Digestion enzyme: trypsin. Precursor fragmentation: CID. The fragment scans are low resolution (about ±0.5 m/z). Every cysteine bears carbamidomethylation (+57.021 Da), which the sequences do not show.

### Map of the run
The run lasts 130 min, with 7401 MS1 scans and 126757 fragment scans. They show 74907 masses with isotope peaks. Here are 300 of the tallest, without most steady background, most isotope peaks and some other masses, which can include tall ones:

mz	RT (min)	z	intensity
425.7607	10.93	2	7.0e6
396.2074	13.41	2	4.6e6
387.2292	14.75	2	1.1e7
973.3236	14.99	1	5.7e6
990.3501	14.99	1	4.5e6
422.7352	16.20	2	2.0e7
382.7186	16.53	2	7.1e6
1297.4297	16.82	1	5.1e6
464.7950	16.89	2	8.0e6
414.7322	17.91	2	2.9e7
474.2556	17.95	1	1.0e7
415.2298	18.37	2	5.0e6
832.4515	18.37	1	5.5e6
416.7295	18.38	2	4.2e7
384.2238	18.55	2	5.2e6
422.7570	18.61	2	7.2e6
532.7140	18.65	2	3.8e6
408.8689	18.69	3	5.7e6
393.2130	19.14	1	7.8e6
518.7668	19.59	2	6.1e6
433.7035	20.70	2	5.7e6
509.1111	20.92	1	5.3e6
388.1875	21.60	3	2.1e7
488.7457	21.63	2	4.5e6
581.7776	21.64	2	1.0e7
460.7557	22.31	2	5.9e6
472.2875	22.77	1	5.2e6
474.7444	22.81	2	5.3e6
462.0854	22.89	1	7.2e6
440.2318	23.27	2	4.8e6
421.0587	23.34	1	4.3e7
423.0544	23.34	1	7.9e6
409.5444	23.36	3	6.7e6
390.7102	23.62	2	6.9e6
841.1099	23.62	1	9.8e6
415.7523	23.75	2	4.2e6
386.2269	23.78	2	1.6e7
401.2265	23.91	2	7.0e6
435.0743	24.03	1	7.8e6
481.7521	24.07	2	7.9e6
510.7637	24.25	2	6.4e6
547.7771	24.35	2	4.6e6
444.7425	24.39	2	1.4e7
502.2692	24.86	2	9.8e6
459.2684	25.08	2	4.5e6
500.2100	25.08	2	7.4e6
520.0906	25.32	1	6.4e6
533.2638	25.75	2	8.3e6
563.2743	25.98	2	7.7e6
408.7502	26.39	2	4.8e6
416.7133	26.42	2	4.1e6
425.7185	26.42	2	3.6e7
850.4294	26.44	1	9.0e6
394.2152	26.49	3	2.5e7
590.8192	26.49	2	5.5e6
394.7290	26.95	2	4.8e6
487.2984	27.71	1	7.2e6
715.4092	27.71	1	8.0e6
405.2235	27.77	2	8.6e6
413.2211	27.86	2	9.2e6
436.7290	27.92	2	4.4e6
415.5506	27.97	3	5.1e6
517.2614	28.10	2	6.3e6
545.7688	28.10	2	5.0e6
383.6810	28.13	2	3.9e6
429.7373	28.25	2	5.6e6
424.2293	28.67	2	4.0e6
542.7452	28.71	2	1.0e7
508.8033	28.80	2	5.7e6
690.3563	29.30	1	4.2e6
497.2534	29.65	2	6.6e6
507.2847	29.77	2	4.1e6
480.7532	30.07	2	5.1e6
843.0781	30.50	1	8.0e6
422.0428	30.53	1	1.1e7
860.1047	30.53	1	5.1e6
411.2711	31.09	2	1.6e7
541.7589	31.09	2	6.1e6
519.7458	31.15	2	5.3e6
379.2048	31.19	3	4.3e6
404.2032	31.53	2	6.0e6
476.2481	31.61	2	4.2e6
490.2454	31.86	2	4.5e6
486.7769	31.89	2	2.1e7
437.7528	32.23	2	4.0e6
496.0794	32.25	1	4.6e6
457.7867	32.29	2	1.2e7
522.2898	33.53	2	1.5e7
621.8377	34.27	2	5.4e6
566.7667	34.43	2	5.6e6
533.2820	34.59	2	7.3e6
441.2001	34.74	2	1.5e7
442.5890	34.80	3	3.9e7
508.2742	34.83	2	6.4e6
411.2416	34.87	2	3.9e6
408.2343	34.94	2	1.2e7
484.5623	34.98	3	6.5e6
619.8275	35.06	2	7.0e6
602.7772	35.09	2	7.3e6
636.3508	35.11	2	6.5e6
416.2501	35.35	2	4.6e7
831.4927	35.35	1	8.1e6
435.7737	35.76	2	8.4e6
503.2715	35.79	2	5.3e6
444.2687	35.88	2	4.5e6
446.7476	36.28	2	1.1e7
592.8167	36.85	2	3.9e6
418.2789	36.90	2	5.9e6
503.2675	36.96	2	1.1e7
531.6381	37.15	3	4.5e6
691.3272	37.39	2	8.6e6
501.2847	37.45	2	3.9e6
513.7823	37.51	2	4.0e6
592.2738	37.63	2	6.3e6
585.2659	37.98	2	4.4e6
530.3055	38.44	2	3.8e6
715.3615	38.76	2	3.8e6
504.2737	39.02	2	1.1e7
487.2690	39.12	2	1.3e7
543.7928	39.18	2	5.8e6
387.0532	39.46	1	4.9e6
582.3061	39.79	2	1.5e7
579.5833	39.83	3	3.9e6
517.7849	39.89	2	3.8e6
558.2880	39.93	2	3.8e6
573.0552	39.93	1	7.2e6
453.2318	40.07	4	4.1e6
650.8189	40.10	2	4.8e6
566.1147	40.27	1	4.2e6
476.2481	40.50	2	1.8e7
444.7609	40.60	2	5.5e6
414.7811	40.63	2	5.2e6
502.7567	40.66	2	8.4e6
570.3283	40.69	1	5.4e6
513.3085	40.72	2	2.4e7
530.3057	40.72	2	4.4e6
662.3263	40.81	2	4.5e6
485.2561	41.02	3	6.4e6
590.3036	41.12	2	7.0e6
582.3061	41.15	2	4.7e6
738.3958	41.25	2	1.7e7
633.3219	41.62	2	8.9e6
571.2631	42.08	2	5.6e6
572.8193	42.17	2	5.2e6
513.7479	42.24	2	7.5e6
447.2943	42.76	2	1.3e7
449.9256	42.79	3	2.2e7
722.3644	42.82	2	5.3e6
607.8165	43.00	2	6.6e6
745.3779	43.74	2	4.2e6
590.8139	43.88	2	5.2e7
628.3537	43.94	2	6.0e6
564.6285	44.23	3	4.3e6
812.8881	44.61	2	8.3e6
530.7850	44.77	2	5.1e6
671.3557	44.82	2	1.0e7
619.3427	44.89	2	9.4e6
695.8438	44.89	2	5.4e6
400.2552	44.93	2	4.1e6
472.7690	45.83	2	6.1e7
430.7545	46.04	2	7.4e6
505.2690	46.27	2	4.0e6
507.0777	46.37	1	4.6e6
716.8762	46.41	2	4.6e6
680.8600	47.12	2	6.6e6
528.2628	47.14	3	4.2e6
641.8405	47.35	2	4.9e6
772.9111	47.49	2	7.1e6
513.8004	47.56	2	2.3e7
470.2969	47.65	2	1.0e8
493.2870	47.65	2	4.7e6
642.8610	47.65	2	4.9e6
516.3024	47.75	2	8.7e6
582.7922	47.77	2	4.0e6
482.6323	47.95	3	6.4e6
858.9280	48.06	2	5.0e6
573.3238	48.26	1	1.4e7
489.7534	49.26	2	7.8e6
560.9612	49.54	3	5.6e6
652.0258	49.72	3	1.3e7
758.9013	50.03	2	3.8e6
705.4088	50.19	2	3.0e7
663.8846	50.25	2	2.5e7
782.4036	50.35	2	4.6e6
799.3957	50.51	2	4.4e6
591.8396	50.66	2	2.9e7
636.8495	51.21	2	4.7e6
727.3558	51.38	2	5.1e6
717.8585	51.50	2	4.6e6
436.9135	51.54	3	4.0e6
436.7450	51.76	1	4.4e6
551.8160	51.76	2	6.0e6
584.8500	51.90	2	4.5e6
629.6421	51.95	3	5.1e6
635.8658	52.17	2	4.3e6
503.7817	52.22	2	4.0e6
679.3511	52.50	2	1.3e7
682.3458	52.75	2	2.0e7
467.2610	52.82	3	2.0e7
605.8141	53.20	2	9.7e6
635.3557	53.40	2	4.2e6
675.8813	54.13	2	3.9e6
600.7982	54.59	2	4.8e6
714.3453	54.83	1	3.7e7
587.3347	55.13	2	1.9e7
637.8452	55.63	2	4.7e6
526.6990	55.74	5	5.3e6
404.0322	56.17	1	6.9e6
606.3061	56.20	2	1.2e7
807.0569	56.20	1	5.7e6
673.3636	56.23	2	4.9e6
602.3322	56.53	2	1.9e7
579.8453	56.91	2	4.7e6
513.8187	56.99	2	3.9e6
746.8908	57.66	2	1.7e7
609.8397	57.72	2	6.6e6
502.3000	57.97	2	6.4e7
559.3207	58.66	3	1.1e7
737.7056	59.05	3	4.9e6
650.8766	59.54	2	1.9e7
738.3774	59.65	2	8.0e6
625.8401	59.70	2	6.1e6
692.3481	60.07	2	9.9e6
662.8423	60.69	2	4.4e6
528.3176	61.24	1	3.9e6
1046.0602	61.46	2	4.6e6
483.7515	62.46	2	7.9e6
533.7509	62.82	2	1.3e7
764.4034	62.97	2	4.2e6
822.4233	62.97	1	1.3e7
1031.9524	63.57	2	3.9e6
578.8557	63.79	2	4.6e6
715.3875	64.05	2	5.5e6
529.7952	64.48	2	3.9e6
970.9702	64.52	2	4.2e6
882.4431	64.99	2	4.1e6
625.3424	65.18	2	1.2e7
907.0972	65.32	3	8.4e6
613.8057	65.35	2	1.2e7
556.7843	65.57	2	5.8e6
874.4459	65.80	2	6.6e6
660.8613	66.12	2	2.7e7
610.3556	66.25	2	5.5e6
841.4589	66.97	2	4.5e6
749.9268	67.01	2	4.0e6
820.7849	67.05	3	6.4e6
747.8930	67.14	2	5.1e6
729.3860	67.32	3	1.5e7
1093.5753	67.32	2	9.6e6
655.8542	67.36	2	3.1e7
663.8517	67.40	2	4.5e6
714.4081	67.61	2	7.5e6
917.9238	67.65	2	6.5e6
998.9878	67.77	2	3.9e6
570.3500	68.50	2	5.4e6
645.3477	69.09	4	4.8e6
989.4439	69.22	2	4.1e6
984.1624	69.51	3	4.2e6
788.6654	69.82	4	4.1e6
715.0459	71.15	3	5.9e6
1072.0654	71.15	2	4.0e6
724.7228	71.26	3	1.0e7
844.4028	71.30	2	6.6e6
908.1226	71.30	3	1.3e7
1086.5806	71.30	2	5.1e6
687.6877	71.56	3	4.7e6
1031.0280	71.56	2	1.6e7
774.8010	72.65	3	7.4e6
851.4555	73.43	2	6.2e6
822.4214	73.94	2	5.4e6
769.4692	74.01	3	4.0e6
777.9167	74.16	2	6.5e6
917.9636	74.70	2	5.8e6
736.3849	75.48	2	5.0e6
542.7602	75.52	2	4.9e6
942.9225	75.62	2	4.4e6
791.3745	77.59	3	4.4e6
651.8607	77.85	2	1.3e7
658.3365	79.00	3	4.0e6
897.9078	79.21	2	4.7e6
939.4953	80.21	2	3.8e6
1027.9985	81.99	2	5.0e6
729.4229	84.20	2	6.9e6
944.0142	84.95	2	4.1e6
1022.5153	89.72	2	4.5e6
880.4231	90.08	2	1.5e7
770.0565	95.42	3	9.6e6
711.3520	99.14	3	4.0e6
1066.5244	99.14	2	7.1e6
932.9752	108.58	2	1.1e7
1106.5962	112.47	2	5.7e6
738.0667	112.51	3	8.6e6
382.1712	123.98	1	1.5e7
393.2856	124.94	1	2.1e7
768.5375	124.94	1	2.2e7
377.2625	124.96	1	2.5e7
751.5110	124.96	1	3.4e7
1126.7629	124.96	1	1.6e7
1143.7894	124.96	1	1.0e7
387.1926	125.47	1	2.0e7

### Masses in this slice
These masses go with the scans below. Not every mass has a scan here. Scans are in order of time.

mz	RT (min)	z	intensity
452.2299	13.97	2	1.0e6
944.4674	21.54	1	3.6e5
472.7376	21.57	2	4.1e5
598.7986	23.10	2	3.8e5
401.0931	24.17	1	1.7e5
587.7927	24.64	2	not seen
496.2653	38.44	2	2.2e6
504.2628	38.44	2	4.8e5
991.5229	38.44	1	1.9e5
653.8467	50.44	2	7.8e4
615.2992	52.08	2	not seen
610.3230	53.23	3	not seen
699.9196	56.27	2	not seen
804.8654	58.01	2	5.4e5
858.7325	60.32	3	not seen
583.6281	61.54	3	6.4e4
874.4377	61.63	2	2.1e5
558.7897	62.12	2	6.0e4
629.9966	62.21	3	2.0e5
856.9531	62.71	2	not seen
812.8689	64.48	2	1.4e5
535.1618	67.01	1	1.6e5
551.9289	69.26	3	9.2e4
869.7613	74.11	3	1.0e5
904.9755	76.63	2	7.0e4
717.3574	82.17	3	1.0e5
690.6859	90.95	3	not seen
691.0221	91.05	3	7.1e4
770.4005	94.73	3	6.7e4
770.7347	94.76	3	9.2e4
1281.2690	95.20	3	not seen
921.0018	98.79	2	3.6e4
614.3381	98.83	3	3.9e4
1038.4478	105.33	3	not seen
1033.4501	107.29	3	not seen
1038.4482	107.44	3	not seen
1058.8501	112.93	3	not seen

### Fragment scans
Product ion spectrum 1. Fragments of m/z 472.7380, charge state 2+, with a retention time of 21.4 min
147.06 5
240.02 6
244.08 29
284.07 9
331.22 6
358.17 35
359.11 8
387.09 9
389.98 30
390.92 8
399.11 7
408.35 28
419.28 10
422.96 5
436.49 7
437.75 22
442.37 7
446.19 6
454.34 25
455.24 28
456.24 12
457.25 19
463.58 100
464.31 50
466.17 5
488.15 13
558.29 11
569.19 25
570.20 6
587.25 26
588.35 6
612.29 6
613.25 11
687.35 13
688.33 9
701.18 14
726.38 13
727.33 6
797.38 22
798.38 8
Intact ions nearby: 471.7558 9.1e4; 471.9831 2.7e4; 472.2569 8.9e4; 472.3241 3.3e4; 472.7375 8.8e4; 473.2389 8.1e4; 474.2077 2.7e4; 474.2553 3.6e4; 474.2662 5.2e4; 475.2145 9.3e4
Possible sequences:
- [+42.0106]-SQETVNPK (confidence 99%)
Peak identities: {"y1+": 147.06, "b2-H2O+": 240.02, "y2+": 244.08, "y3+": 358.17, "b3+": 387.09, "y7++": 408.35, "y4+": 457.25, "precursor-H2O++": 463.58, "b4+": 488.15, "y5+": 558.29, "b5-H2O+": 569.19, "b5+": 587.25, "b5+ iso1": 588.35, "y6+": 687.35, "b6+": 701.18, "y7-H2O+": 797.38}

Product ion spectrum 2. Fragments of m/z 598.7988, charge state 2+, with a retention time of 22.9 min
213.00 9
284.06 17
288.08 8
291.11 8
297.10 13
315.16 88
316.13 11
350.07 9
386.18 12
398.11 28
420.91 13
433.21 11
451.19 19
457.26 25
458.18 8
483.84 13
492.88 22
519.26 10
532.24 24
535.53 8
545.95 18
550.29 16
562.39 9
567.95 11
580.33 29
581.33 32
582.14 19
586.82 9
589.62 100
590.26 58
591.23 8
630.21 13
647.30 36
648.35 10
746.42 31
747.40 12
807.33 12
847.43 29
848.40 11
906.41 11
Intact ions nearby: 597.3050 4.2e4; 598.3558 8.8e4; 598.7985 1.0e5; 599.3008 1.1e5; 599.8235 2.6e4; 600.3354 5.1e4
Possible sequences:
- [-17.0265]-QTHTVQEVSGK (confidence 99%)
Peak identities: {"b2+": 213.00, "y3+": 291.11, "y6-H2O++": 315.16, "b3+": 350.07, "b4-H2O+": 433.21, "b4+": 451.19, "y9++": 492.88, "y5+": 519.26, "b5-H2O+": 532.24, "b5+": 550.29, "precursor-H2O++": 589.62, "y6+": 647.30, "y6+ iso1": 648.35, "y7+": 746.42, "y7+ iso1": 747.40, "b7+": 807.33, "y8+": 847.43, "y8+ iso1": 848.40, "b8+": 906.41}

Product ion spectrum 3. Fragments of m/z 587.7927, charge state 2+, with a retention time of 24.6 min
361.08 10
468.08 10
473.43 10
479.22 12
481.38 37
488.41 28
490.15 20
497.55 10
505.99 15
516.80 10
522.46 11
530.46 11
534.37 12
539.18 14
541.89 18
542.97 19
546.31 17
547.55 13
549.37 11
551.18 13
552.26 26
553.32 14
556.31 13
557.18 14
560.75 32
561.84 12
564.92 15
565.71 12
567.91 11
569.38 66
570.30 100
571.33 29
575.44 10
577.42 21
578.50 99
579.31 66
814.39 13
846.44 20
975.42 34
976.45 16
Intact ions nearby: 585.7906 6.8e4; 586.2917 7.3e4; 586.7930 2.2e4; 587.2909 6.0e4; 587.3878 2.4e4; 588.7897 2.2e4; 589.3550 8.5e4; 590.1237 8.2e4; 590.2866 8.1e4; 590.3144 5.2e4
Possible sequences:
- VVEGAEVEGER via the M+1 peak (confidence 45%)
- other (confidence 55%)
Peak identities: {"y3+": 361.08, "y9++": 488.41, "y4+": 490.15, "precursor-H2O++": 578.50, "y8+": 846.44, "y9+": 975.42, "y9+ iso1": 976.45}

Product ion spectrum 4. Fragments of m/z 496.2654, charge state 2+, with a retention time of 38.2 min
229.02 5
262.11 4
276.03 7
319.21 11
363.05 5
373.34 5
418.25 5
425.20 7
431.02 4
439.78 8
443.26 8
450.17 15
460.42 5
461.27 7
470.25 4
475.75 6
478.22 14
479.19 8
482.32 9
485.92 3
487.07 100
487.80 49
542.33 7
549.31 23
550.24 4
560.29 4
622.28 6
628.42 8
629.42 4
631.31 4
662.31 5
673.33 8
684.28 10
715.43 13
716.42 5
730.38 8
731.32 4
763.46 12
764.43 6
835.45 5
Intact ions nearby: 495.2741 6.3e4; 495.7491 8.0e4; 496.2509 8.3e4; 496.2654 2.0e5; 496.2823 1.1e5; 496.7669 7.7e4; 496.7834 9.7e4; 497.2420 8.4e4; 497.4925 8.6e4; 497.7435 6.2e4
Possible sequences:
- IDTIVMGSR (confidence 99%)
Peak identities: {"b2+": 229.02, "y2+": 262.11, "y3+": 319.21, "b4-H2O+": 425.20, "y8++": 439.78, "b4+": 443.26, "y4+": 450.17, "precursor-H2O++": 487.07, "b5+": 542.33, "y5+": 549.31, "y5+ iso1": 550.24, "y6+": 662.31, "b6+": 673.33, "b7+": 730.38, "b7+ iso1": 731.32, "y7+": 763.46, "y7+ iso1": 764.43}

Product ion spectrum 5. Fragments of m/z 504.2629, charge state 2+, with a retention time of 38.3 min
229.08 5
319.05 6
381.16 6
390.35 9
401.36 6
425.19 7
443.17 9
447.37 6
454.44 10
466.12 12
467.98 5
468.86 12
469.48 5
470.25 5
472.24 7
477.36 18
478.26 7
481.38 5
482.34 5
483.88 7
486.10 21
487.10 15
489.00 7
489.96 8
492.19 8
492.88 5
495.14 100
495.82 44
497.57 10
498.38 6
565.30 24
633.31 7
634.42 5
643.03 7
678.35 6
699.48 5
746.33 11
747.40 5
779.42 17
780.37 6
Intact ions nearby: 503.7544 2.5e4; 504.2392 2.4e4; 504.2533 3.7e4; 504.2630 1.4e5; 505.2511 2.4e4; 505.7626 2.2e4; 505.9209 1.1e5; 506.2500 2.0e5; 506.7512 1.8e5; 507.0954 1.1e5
Compared with scan 4, the neutral mass is about 16.00 Da heavier. Recurring here: scan 4's b2+, b4+ and y3+. Shifted by that mass: scan 4's b7+ to 746.33, y4+ to 466.12, y5+ to 565.30, y6+ to 678.35, y7+ to 779.42.
Possible sequences:
- IDTIVM[+15.9949]GSR (confidence 99%)
Peak identities: {"b2+": 229.08, "y3+": 319.05, "y7++": 390.35, "b4-H2O+": 425.19, "b4+": 443.17, "y4+": 466.12, "precursor-H2O++": 495.14, "y5+": 565.30, "y6+": 678.35, "b7+": 746.33, "b7+ iso1": 747.40, "y7+": 779.42, "y7+ iso1": 780.37}

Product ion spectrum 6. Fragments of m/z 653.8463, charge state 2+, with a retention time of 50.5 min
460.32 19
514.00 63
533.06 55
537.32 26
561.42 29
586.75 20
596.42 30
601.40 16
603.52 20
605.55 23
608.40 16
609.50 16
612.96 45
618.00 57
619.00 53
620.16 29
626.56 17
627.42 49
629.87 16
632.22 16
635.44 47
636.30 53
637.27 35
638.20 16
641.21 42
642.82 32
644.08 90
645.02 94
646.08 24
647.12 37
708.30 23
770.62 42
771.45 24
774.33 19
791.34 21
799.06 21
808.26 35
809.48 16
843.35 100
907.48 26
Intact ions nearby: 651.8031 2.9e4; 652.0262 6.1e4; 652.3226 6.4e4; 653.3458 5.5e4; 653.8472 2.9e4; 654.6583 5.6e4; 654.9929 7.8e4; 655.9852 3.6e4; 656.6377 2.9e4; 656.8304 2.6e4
Possible sequences:
- ANQGQFKLGTSR (confidence 20%)
- VSCADITVLATR via the M+1 peak (confidence 15%)
- VSCADLTVLATR via the M+1 peak (confidence 10%)
- other (confidence 55%)
Peak identities, taking the likeliest candidate: {"y5+": 533.06, "y10++": 561.42, "precursor-H2O++": 645.02, "b7+": 774.33, "y7-NH3+": 791.34, "y7+": 808.26}

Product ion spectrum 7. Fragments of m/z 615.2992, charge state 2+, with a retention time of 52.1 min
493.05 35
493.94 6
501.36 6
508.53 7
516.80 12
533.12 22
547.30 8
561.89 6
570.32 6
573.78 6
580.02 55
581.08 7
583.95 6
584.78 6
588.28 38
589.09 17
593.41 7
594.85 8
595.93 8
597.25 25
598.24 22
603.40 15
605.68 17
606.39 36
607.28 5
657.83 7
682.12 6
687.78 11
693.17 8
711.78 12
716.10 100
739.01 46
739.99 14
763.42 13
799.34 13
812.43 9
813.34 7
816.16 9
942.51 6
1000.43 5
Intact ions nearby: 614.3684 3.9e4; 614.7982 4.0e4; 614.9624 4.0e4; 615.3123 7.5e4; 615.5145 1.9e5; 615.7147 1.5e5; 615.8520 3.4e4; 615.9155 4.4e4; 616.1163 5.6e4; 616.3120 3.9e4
Possible sequences:
- DLGMGPLDGEPK via the M+1 peak (confidence 45%)
- other (confidence 55%)
Peak identities: {"precursor-H2O++": 605.68, "b8+": 799.34, "y8+": 812.43, "y10+": 1000.43}

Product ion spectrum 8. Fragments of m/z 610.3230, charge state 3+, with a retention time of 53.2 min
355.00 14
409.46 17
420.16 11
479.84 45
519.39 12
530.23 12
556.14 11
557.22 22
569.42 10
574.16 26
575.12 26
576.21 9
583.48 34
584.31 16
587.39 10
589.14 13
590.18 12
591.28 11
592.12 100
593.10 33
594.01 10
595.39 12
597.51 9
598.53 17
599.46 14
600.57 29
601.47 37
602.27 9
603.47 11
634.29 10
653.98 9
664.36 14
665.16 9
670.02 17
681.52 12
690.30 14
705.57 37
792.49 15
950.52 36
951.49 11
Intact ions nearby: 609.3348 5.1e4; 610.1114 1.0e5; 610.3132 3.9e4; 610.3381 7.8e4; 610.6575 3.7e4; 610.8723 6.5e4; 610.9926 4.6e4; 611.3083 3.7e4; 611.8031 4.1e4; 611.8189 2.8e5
Possible sequences:
- RPSLPLPIYDDAASSAR (confidence 90%)
Peak identities: {"y4+": 420.16, "b9++": 519.39, "y11++": 583.48, "b11++": 634.29, "b6+": 664.36, "b12++": 670.02, "b13++": 705.57, "y8+ or b15++": 792.49}

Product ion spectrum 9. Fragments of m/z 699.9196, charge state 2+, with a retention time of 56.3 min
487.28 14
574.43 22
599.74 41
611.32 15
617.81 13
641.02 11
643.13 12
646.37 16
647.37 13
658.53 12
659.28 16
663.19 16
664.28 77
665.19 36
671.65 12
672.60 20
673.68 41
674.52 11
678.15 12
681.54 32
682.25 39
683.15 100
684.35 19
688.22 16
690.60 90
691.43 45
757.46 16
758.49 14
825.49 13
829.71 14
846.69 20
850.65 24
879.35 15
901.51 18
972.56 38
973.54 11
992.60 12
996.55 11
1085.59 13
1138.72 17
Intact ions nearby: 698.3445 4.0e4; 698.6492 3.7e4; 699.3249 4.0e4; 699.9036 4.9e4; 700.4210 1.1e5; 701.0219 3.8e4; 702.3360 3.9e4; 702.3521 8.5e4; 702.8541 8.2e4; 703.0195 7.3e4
Possible sequences:
- TVLIANNVSLLNK (confidence 99%)
Peak identities: {"y4+": 487.28, "y5+": 574.43, "y11++": 599.74, "precursor-H2O++": 690.60, "b8+": 825.49, "y8+": 901.51, "y9+": 972.56, "y9+ iso1": 973.54, "y10+": 1085.59, "b11+": 1138.72}

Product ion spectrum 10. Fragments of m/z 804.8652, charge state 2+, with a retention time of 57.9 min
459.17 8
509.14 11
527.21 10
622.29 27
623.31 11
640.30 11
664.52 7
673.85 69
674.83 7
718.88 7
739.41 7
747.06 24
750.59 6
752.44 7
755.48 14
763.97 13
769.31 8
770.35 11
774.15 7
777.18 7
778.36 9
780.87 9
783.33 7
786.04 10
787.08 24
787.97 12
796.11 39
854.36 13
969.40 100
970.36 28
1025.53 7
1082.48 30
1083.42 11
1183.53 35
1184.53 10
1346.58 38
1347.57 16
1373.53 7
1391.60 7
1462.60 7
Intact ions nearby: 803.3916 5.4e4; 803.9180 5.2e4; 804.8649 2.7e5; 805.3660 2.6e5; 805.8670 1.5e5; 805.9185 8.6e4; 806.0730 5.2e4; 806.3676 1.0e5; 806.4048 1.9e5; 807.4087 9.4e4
Possible sequences:
- YVYTIDDDCFVAK (confidence 99%)
Peak identities: {"b4-H2O+": 509.14, "b4+": 527.21, "b5-H2O+": 622.29, "b5-H2O+ iso1": 623.31, "b5+": 640.30, "y11++": 673.85, "y6+": 739.41, "b6+": 755.48, "precursor-H2O++": 796.11, "y7+": 854.36, "y8+": 969.40, "y8+ iso1": 970.36, "y9+": 1082.48, "y9+ iso1": 1083.42, "y10+": 1183.53, "y10+ iso1": 1184.53, "y11+": 1346.58, "y11+ iso1": 1347.57, "b11-H2O+": 1373.53, "b11+": 1391.60, "b12+": 1462.60}

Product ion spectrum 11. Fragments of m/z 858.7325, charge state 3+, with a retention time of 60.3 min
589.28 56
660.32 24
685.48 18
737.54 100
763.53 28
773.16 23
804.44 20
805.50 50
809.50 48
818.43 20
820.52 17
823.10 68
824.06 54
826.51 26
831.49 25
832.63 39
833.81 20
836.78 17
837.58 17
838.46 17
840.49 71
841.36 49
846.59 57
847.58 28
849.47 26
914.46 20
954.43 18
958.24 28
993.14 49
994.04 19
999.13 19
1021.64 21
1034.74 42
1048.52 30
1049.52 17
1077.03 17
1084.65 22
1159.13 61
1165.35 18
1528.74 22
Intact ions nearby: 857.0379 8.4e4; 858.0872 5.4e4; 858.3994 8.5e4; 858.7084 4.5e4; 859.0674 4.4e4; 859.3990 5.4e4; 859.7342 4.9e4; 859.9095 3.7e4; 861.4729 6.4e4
Possible sequences:
- KPACDIQGPWASDVCDLAGGSGGVR via the M+1 peak (confidence 90%)
Peak identities: {"y7+": 589.28, "y8+": 660.32, "b6+": 685.48, "b14++": 763.53, "y9+": 773.16, "b18++": 993.14, "b19++": 1021.64, "y11+": 1048.52, "y11+ iso1": 1049.52, "b21-H2O++": 1084.65}

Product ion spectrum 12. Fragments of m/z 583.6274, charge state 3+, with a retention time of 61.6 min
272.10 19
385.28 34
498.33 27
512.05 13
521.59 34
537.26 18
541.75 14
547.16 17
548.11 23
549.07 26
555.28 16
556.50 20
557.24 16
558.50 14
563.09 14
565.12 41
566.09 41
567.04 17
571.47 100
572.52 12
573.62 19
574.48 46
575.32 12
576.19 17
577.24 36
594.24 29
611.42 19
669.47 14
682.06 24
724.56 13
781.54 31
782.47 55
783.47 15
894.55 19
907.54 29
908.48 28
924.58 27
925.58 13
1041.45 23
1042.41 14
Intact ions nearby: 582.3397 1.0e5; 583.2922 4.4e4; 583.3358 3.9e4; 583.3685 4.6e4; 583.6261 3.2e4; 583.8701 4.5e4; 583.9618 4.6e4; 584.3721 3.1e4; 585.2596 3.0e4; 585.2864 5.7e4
Possible sequences:
- IGSDGGVALAEALGTCTR via the M+1 peak (confidence 60%)
- other (confidence 40%)
Peak identities: {"b12++": 521.59, "y4+": 537.26, "y5-H2O+": 576.19, "y5+": 594.24, "y8+": 907.54, "b12+": 1041.45, "b12+ iso1": 1042.41}

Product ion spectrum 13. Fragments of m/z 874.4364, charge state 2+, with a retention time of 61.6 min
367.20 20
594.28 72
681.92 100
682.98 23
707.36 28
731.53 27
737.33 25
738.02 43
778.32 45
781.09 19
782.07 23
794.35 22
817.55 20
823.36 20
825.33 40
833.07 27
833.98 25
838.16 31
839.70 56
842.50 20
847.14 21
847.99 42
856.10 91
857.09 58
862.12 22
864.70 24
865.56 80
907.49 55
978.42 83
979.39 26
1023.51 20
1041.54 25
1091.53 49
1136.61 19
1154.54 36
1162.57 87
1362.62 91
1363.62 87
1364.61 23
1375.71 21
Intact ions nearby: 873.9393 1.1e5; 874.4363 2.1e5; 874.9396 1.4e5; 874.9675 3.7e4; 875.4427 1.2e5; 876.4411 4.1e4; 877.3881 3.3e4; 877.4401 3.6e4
Possible sequences:
- IGSDGGVALAEALGTCTR (confidence 99%)
Peak identities: {"y5+": 594.28, "y6+": 707.36, "y7+": 778.32, "b10-H2O+": 823.36, "precursor-H2O++": 865.56, "y8+": 907.49, "y9+": 978.42, "y9+ iso1": 979.39, "b12-H2O+": 1023.51, "b12+": 1041.54, "y10+": 1091.53, "b13-H2O+": 1136.61, "b13+": 1154.54, "y11+": 1162.57, "y14+": 1375.71}

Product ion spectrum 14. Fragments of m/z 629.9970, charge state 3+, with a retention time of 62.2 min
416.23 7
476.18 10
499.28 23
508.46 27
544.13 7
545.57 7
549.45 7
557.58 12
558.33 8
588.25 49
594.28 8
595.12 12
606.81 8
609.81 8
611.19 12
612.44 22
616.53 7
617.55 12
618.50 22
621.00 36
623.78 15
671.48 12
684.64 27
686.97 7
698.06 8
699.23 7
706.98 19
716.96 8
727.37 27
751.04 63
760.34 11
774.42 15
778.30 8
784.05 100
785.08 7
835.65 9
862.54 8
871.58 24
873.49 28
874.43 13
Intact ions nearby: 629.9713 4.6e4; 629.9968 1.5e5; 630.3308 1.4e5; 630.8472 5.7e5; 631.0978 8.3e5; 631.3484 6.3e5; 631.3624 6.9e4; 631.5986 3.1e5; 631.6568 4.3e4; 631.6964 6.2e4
Possible sequences:
- SRGDTAVNTIVNLAEEAK (confidence 99%)
Peak identities: {"b4+": 416.23, "y4+": 476.18, "b5-H2O+ or b10-H2O++": 499.28, "b10++": 508.46, "b6+": 588.25, "b13++": 671.48, "b14-H2O++": 698.06, "b14++": 706.98, "y7+": 774.42, "b17-H2O++": 862.54, "b17++": 871.58, "y8+": 873.49, "y8+ iso1": 874.43}

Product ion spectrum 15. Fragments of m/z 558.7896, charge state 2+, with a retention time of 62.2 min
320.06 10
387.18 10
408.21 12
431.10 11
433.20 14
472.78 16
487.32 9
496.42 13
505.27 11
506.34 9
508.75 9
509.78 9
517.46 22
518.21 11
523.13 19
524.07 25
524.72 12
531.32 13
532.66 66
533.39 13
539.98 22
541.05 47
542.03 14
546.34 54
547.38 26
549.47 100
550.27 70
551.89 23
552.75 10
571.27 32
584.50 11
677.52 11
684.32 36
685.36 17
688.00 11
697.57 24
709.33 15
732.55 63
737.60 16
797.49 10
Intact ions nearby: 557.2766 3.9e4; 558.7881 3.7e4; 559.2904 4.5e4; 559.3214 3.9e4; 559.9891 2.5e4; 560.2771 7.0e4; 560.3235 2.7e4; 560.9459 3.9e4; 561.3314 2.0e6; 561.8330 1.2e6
Possible sequences:
- GDFIIYFNK (confidence 99%)
Peak identities: {"b3+": 320.06, "y3+": 408.21, "b4+": 433.20, "y7++": 472.78, "b5+": 546.34, "b5+ iso1": 547.38, "precursor-H2O++": 549.47, "y4+": 571.27, "y5+": 684.32, "y5+ iso1": 685.36, "b6+": 709.33, "y6+": 797.49}

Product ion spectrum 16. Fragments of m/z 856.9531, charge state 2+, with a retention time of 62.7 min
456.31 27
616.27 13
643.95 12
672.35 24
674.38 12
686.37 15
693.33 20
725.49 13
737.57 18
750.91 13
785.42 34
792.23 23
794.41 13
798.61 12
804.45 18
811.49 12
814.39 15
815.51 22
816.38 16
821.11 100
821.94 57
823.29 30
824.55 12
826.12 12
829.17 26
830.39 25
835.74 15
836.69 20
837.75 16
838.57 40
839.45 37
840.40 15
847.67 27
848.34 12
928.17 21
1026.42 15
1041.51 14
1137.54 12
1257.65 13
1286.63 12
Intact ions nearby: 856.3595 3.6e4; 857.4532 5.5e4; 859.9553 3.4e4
Possible sequences:
- VIDVGCGGGILSEPLAR (confidence 99%)
Peak identities: {"y4+": 456.31, "a6+": 616.27, "y13++": 643.95, "y6+": 672.35, "y14++": 693.33, "y15++": 750.91, "y7+": 785.42, "b11+": 1041.51, "b13+": 1257.65, "y13+": 1286.63}

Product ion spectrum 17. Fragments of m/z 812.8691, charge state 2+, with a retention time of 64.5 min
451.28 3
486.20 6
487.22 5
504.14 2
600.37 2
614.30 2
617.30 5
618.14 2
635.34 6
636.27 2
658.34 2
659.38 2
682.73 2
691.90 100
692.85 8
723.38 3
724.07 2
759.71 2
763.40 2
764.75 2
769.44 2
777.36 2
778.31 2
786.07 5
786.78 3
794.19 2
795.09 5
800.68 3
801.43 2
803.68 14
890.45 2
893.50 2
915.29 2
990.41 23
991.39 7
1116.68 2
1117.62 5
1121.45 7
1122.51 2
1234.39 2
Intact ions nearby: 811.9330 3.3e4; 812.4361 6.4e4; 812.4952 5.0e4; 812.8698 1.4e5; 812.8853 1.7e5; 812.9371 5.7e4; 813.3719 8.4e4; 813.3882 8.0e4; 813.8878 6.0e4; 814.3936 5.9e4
Possible sequences:
- TFAALMPGLCDDEGK (confidence 90%)
Peak identities: {"b5-H2O+": 486.20, "b5+": 504.14, "b6-H2O+": 617.30, "b6-H2O+ iso1": 618.14, "b6+": 635.34, "b6+ iso1": 636.27, "y6+": 723.38, "precursor-H2O++": 803.68, "y9+": 990.41, "y9+ iso1": 991.39, "y10+": 1121.45, "y10+ iso1": 1122.51}

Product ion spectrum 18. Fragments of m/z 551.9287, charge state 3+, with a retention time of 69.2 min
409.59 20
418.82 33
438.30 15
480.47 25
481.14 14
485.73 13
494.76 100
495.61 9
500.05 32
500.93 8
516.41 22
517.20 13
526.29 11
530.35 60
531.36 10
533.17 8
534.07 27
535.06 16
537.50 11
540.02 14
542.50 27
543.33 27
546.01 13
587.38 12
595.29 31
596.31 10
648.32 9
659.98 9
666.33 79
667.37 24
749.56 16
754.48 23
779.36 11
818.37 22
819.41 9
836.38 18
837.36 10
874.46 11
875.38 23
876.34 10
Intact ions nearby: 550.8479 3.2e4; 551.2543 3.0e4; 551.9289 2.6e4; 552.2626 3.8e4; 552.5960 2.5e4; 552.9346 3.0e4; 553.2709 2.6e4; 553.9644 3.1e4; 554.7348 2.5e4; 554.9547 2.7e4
Possible sequences:
- YHMESGLGLADWFK (confidence 99%)
Peak identities: {"y7++": 418.82, "b8++": 438.30, "b9++": 494.76, "b10++": 530.35, "precursor-H2O+++": 546.01, "y4+": 595.29, "y4+ iso1": 596.31, "b5+ or y5-H2O+": 648.32, "y5+": 666.33, "y5+ iso1": 667.37, "b13++": 754.48, "y6+": 779.36, "b7+": 818.37, "b7+ iso1": 819.41, "y7+": 836.38, "y7+ iso1": 837.36, "b8+": 875.38, "b8+ iso1": 876.34}

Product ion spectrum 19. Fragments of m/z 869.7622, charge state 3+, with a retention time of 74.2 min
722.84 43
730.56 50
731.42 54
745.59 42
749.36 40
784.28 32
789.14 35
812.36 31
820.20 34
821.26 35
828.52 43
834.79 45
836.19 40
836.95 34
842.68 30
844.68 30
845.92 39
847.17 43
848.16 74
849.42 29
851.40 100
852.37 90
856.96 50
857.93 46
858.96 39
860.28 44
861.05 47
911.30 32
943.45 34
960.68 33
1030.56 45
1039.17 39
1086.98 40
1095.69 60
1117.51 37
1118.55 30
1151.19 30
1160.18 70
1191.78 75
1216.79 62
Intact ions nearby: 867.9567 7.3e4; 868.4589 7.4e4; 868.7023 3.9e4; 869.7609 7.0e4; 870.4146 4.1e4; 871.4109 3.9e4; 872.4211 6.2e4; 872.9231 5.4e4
Possible sequences:
- INRDENAADTELFSSANDILELR via the M+1 peak (confidence 85%)
- other (confidence 15%)
Peak identities: {"b13++": 745.59, "b14++": 789.14, "y8+": 943.45, "y9+": 1030.56, "b19++": 1039.17, "b20++": 1095.69, "y10+": 1117.51, "y10+ iso1": 1118.55, "b21-H2O++": 1151.19, "b21++": 1160.18, "b22++": 1216.79}

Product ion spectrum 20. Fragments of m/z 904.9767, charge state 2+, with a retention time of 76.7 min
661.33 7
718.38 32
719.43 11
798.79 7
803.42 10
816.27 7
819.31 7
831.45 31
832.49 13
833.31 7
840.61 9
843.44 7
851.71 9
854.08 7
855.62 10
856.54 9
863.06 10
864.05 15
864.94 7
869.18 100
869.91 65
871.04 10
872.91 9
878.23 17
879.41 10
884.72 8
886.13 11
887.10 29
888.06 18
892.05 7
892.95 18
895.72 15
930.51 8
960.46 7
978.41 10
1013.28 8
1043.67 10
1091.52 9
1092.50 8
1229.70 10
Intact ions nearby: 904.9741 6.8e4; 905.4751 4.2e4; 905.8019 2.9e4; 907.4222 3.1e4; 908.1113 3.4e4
Possible sequences:
- LESSYGELVIGCILQK (confidence 90%)
Peak identities: {"y5+": 661.33, "y6+": 718.38, "y6+ iso1": 719.43, "y7+": 831.45, "y7+ iso1": 832.49, "y8+": 930.51, "b9-H2O+": 960.46, "b9+": 978.41, "y9+": 1043.67, "b10+": 1091.52, "b10+ iso1": 1092.50, "y11+": 1229.70}

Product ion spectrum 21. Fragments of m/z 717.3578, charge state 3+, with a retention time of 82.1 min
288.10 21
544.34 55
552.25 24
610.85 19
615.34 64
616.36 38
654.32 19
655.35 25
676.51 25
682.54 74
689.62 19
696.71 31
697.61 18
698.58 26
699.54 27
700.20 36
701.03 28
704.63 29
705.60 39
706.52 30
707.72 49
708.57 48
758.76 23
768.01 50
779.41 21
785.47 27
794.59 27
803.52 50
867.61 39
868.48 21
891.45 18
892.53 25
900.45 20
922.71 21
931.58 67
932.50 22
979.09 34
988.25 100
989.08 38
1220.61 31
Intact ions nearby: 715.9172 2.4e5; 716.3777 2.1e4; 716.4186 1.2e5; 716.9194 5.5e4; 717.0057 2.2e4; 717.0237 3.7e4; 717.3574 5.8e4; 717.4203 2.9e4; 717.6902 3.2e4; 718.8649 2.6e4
Possible sequences:
- EHYLSTEEFIDAVAQQLR via the M+1 peak (confidence 90%)
Peak identities: {"y2+": 288.10, "y4+": 544.34, "y5+": 615.34, "b13-H2O++": 758.76, "b13++": 768.01, "y7+": 785.47, "b14-H2O++": 794.59, "b14++": 803.52, "b15++": 867.61, "y8+": 900.45, "b16-H2O++": 922.71, "b16++": 931.58, "b17-H2O++": 979.09, "b17++": 988.25}

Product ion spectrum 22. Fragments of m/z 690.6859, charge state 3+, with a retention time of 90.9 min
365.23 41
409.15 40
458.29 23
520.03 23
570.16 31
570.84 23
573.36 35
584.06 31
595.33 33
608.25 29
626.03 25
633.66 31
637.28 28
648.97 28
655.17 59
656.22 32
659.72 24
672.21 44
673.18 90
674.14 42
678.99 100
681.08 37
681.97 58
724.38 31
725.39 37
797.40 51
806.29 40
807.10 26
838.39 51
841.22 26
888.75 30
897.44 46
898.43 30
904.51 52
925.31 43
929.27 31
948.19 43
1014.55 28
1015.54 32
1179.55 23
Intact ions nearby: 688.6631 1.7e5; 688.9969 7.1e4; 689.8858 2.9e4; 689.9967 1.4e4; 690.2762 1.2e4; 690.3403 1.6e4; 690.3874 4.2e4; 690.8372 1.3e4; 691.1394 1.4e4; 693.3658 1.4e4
Possible sequences:
- NYISDVIVQLSSNEVSFR (confidence 99%)
Peak identities: {"y3+": 409.15, "y9++": 520.03, "b10++": 573.36, "y10++": 584.06, "b11-H2O++ or b11-NH3++": 608.25, "y11++": 633.66, "y5+": 637.28, "y14++": 797.40, "y7+": 838.39, "y16++": 897.44, "b8+": 904.51, "y8+": 925.31, "b9-H2O+": 1014.55}

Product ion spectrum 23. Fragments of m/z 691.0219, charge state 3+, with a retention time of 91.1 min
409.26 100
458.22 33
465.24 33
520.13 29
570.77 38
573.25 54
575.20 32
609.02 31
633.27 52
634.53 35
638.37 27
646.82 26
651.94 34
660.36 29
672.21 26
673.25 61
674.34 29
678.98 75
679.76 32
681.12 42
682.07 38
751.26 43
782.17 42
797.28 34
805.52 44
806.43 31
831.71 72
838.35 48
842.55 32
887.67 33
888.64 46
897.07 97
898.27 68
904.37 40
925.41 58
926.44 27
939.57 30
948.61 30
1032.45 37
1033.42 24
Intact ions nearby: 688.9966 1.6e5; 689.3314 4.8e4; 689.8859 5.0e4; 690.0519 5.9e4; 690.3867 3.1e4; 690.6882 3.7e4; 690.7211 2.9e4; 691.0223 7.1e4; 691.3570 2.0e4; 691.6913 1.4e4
Possible sequences:
- NYISDVIVQLSSNEVSFR via the M+1 peak (confidence 99%)
Peak identities: {"y3+": 409.26, "y9++": 520.13, "b10++": 573.25, "y11++": 633.27, "b12++": 660.36, "y6+": 751.26, "b14++": 782.17, "y14++": 797.28, "b7+": 805.52, "b15++": 831.71, "y7+": 838.35, "y16++": 897.07, "b8+": 904.37, "y8+": 925.41, "y8+ iso1": 926.44, "b17++": 948.61, "b9+": 1032.45, "b9+ iso1": 1033.42}

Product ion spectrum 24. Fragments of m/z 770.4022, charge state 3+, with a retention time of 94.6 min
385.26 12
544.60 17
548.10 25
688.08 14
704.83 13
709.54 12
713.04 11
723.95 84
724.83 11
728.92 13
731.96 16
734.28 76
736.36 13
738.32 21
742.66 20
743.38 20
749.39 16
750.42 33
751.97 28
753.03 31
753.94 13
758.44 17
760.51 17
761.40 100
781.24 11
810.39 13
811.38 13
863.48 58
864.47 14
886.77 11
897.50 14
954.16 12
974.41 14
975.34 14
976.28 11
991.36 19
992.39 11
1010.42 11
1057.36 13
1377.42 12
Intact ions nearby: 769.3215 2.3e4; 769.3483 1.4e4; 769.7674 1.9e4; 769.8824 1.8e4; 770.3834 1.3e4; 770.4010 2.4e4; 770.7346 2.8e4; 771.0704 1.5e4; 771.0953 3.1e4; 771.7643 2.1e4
Possible sequences:
- IPLAELLLPYECSPVEYFR (confidence 90%)
Peak identities: {"y11++": 723.95, "b7+ or b13++": 750.42, "y6+": 810.39, "b8+": 863.48, "b8+ iso1": 864.47, "y7+": 897.50, "y8+": 1057.36}

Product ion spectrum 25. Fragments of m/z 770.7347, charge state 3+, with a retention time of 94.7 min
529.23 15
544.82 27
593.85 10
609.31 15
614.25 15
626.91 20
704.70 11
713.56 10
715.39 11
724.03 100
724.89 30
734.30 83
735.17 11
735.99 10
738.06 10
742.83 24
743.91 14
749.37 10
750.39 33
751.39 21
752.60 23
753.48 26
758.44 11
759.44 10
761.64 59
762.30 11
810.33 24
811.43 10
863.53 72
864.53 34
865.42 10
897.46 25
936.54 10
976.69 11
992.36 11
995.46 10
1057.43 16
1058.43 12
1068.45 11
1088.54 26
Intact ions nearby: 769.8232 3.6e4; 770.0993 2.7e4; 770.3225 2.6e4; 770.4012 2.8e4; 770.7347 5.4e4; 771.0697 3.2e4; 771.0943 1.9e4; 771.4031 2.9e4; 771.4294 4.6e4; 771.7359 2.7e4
Possible sequences:
- IPLAELLLPYECSPVEYFR via the M+1 peak (confidence 90%)
Peak identities: {"y8++": 529.23, "y9++": 593.85, "a6+": 609.31, "y4+": 614.25, "b11++": 626.91, "y11++": 724.03, "b7+ or b13++": 750.39, "y6+": 810.33, "y6+ iso1": 811.43, "b8+": 863.53, "b8+ iso1": 864.53, "y7+": 897.46, "y8+": 1057.43, "y8+ iso1": 1058.43}

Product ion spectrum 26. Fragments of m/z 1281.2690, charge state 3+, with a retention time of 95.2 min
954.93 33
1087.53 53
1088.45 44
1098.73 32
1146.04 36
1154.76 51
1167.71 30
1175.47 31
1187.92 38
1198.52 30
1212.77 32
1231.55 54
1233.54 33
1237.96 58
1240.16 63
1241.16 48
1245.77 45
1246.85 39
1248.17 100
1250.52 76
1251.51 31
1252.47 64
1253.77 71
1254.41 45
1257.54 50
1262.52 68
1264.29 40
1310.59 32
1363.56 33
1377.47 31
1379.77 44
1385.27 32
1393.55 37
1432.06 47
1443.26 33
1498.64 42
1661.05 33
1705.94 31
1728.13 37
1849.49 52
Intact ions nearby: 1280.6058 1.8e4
Possible sequences:
- AEATDVANAVLDGTDCVMLSGETAAGAYPELAVQTMAK via the M+1 peak (confidence 55%)
- other (confidence 45%)
Peak identities: {"y10+": 1087.53, "y10+ iso1": 1088.45, "y11+": 1250.52, "y11+ iso1": 1251.51, "y24++": 1257.54, "b28++": 1377.47, "y27++": 1393.55}

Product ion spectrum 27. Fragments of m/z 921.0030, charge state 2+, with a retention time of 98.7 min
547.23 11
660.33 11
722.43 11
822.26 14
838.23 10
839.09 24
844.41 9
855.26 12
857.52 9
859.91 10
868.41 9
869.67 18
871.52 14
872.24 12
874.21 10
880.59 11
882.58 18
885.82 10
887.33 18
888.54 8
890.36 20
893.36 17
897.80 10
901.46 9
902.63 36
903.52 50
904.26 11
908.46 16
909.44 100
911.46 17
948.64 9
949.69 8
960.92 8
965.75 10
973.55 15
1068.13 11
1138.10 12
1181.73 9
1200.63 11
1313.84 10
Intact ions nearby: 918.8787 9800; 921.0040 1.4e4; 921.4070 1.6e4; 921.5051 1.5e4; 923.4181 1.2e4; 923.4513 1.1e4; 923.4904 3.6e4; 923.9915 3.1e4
Possible sequences:
- VVESIIGGIEALLDEGAR (confidence 90%)
Peak identities: {"y5+": 547.23, "y6+": 660.33, "y8+": 844.41, "b9+": 868.41, "y17++": 871.52, "y9+": 973.55, "b12+": 1181.73, "y12+": 1200.63, "y13+": 1313.84}

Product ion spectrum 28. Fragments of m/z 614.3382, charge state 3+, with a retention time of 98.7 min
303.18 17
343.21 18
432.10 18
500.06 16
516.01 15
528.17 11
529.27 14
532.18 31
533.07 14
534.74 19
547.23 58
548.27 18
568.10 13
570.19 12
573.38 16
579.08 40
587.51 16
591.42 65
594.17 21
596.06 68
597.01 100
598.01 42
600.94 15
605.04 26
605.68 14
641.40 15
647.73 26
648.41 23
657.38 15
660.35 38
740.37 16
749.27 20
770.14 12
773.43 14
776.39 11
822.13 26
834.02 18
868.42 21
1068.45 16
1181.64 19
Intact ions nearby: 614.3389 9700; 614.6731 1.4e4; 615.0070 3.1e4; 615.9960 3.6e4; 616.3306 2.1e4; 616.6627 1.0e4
The same neutral mass as scan 27, in a different charge state and at about the same time. Shared peaks include scan 27's b9+, b12+, y5+ and y6+.
Possible sequences:
- VVESIIGGIEALLDEGAR (confidence 99%)
Peak identities: {"y3+": 303.18, "y4+": 432.10, "b5+": 528.17, "y5-H2O+": 529.27, "b11++ or y10-H2O++": 534.74, "y5+": 547.23, "y5+ iso1": 548.27, "b12++": 591.42, "y12++": 600.94, "b6+": 641.40, "b13++": 647.73, "y13++": 657.38, "y6+": 660.35, "b15++": 770.14, "y7+": 773.43, "y16++": 822.13, "b17++": 834.02, "b9+": 868.42, "b12+": 1181.64}

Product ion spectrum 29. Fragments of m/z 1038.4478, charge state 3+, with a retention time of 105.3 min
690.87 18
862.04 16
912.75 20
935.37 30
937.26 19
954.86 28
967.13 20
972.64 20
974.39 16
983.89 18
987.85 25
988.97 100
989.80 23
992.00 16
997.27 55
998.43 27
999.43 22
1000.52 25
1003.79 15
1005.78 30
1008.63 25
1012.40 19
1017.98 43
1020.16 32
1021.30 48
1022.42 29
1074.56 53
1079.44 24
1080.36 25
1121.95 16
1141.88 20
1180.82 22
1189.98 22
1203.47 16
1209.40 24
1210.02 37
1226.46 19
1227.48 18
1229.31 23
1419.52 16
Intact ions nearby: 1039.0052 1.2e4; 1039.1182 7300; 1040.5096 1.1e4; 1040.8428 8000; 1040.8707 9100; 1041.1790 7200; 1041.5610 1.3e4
Possible sequences:
- EGM[+15.9949]GGGGGGGVDPFDIFSSFFGPSFGGGGGGSSR (confidence 60%)
- other (confidence 40%)
Peak identities: {"b19-H2O++": 862.04, "b20-H2O++": 935.37, "b21++": 1017.98, "y13+": 1079.44, "y23++": 1141.88, "y14+": 1226.46, "y14+ iso1": 1227.48, "b16+": 1419.52}

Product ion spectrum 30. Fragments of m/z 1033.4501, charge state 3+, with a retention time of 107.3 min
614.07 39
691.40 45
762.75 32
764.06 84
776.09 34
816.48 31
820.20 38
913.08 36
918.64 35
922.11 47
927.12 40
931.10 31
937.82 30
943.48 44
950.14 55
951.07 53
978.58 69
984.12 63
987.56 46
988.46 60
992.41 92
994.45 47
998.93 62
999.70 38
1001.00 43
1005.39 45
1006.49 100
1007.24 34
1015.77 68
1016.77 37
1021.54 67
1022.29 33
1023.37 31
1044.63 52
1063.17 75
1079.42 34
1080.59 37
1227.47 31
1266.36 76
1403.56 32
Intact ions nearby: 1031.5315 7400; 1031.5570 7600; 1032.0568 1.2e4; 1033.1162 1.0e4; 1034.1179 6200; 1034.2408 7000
Possible sequences:
- EGMGGGGGGGVDPFDIFSSFFGPSFGGGGGGSSR via the M+1 peak (confidence 60%)
- other (confidence 40%)
Peak identities: {"y9+": 691.40, "b17++": 776.09, "b11+": 816.48, "y12+": 1022.29, "y13+": 1079.42, "b16+": 1403.56}

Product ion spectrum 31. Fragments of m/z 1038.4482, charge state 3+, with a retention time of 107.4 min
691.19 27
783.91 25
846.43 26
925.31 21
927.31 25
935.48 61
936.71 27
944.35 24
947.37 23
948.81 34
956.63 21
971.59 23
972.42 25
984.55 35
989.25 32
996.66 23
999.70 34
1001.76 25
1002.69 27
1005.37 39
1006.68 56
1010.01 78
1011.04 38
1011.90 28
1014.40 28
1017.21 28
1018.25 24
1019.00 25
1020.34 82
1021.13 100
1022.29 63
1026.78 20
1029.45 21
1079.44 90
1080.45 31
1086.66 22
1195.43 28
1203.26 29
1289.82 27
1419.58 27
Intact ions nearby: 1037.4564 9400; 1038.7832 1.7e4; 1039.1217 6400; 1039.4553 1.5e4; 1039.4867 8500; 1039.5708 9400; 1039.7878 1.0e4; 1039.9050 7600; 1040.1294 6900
Possible sequences:
- EGM[+15.9949]GGGGGGGVDPFDIFSSFFGPSFGGGGGGSSR (confidence 60%)
- other (confidence 40%)
Peak identities: {"y9+": 691.19, "b17++": 783.91, "y11+": 925.31, "b20-H2O++": 935.48, "b20++": 944.35, "b12+": 947.37, "y13+": 1079.44, "y13+ iso1": 1080.45, "b16+": 1419.58}

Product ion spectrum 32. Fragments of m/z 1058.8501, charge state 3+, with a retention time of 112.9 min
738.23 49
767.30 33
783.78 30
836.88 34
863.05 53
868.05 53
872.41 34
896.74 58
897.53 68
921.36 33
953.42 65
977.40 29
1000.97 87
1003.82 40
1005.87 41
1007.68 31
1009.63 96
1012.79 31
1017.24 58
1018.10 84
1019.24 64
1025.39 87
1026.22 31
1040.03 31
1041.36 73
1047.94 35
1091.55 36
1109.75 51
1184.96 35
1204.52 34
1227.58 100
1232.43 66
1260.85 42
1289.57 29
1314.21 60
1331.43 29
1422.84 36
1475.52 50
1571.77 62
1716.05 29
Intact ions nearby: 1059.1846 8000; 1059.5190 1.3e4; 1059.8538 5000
Possible sequences:
- ESLAEAVSAVISILGMQPCEGTDVVQNNSR (confidence 90%)
Peak identities: {"y15++": 868.05, "y16++": 896.74, "y17++": 953.42, "y18++": 1009.63, "y20++": 1109.75, "y13+": 1475.52, "b16+": 1571.77}

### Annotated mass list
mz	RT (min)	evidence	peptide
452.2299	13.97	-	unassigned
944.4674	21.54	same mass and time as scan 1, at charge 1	[+42.0106]-SQETVNPK
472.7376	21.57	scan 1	[+42.0106]-SQETVNPK
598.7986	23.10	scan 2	[-17.0265]-QTHTVQEVSGK
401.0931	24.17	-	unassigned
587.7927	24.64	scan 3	VVEGAEVEGER via the M+1 peak (only a guess)
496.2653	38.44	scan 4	IDTIVMGSR
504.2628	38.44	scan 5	IDTIVM[+15.9949]GSR
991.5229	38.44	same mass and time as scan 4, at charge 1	IDTIVMGSR
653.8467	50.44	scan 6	ANQGQFKLGTSR (only a guess)
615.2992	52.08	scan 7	DLGMGPLDGEPK via the M+1 peak (only a guess)
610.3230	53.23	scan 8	RPSLPLPIYDDAASSAR
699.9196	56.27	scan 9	TVLIANNVSLLNK
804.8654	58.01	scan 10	YVYTIDDDCFVAK
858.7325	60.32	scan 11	KPACDIQGPWASDVCDLAGGSGGVR via the M+1 peak
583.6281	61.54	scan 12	IGSDGGVALAEALGTCTR via the M+1 peak (uncertain)
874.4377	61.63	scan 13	IGSDGGVALAEALGTCTR
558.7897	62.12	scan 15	GDFIIYFNK
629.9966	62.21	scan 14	SRGDTAVNTIVNLAEEAK
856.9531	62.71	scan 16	VIDVGCGGGILSEPLAR
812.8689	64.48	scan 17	TFAALMPGLCDDEGK
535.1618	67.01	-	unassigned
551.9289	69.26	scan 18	YHMESGLGLADWFK
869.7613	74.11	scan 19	INRDENAADTELFSSANDILELR via the M+1 peak
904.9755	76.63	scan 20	LESSYGELVIGCILQK
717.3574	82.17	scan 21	EHYLSTEEFIDAVAQQLR via the M+1 peak
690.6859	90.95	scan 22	NYISDVIVQLSSNEVSFR
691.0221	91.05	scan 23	NYISDVIVQLSSNEVSFR via the M+1 peak
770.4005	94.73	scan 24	IPLAELLLPYECSPVEYFR
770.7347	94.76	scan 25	IPLAELLLPYECSPVEYFR via the M+1 peak
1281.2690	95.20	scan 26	AEATDVANAVLDGTDCVMLSGETAAGAYPELAVQTMAK via the M+1 peak (uncertain)
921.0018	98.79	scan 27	VVESIIGGIEALLDEGAR
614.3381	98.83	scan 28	VVESIIGGIEALLDEGAR
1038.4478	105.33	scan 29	EGM[+15.9949]GGGGGGGVDPFDIFSSFFGPSFGGGGGGSSR (uncertain)
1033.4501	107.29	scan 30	EGMGGGGGGGVDPFDIFSSFFGPSFGGGGGGSSR via the M+1 peak (uncertain)
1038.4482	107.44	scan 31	EGM[+15.9949]GGGGGGGVDPFDIFSSFFGPSFGGGGGGSSR (uncertain)
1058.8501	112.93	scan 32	ESLAEAVSAVISILGMQPCEGTDVVQNNSR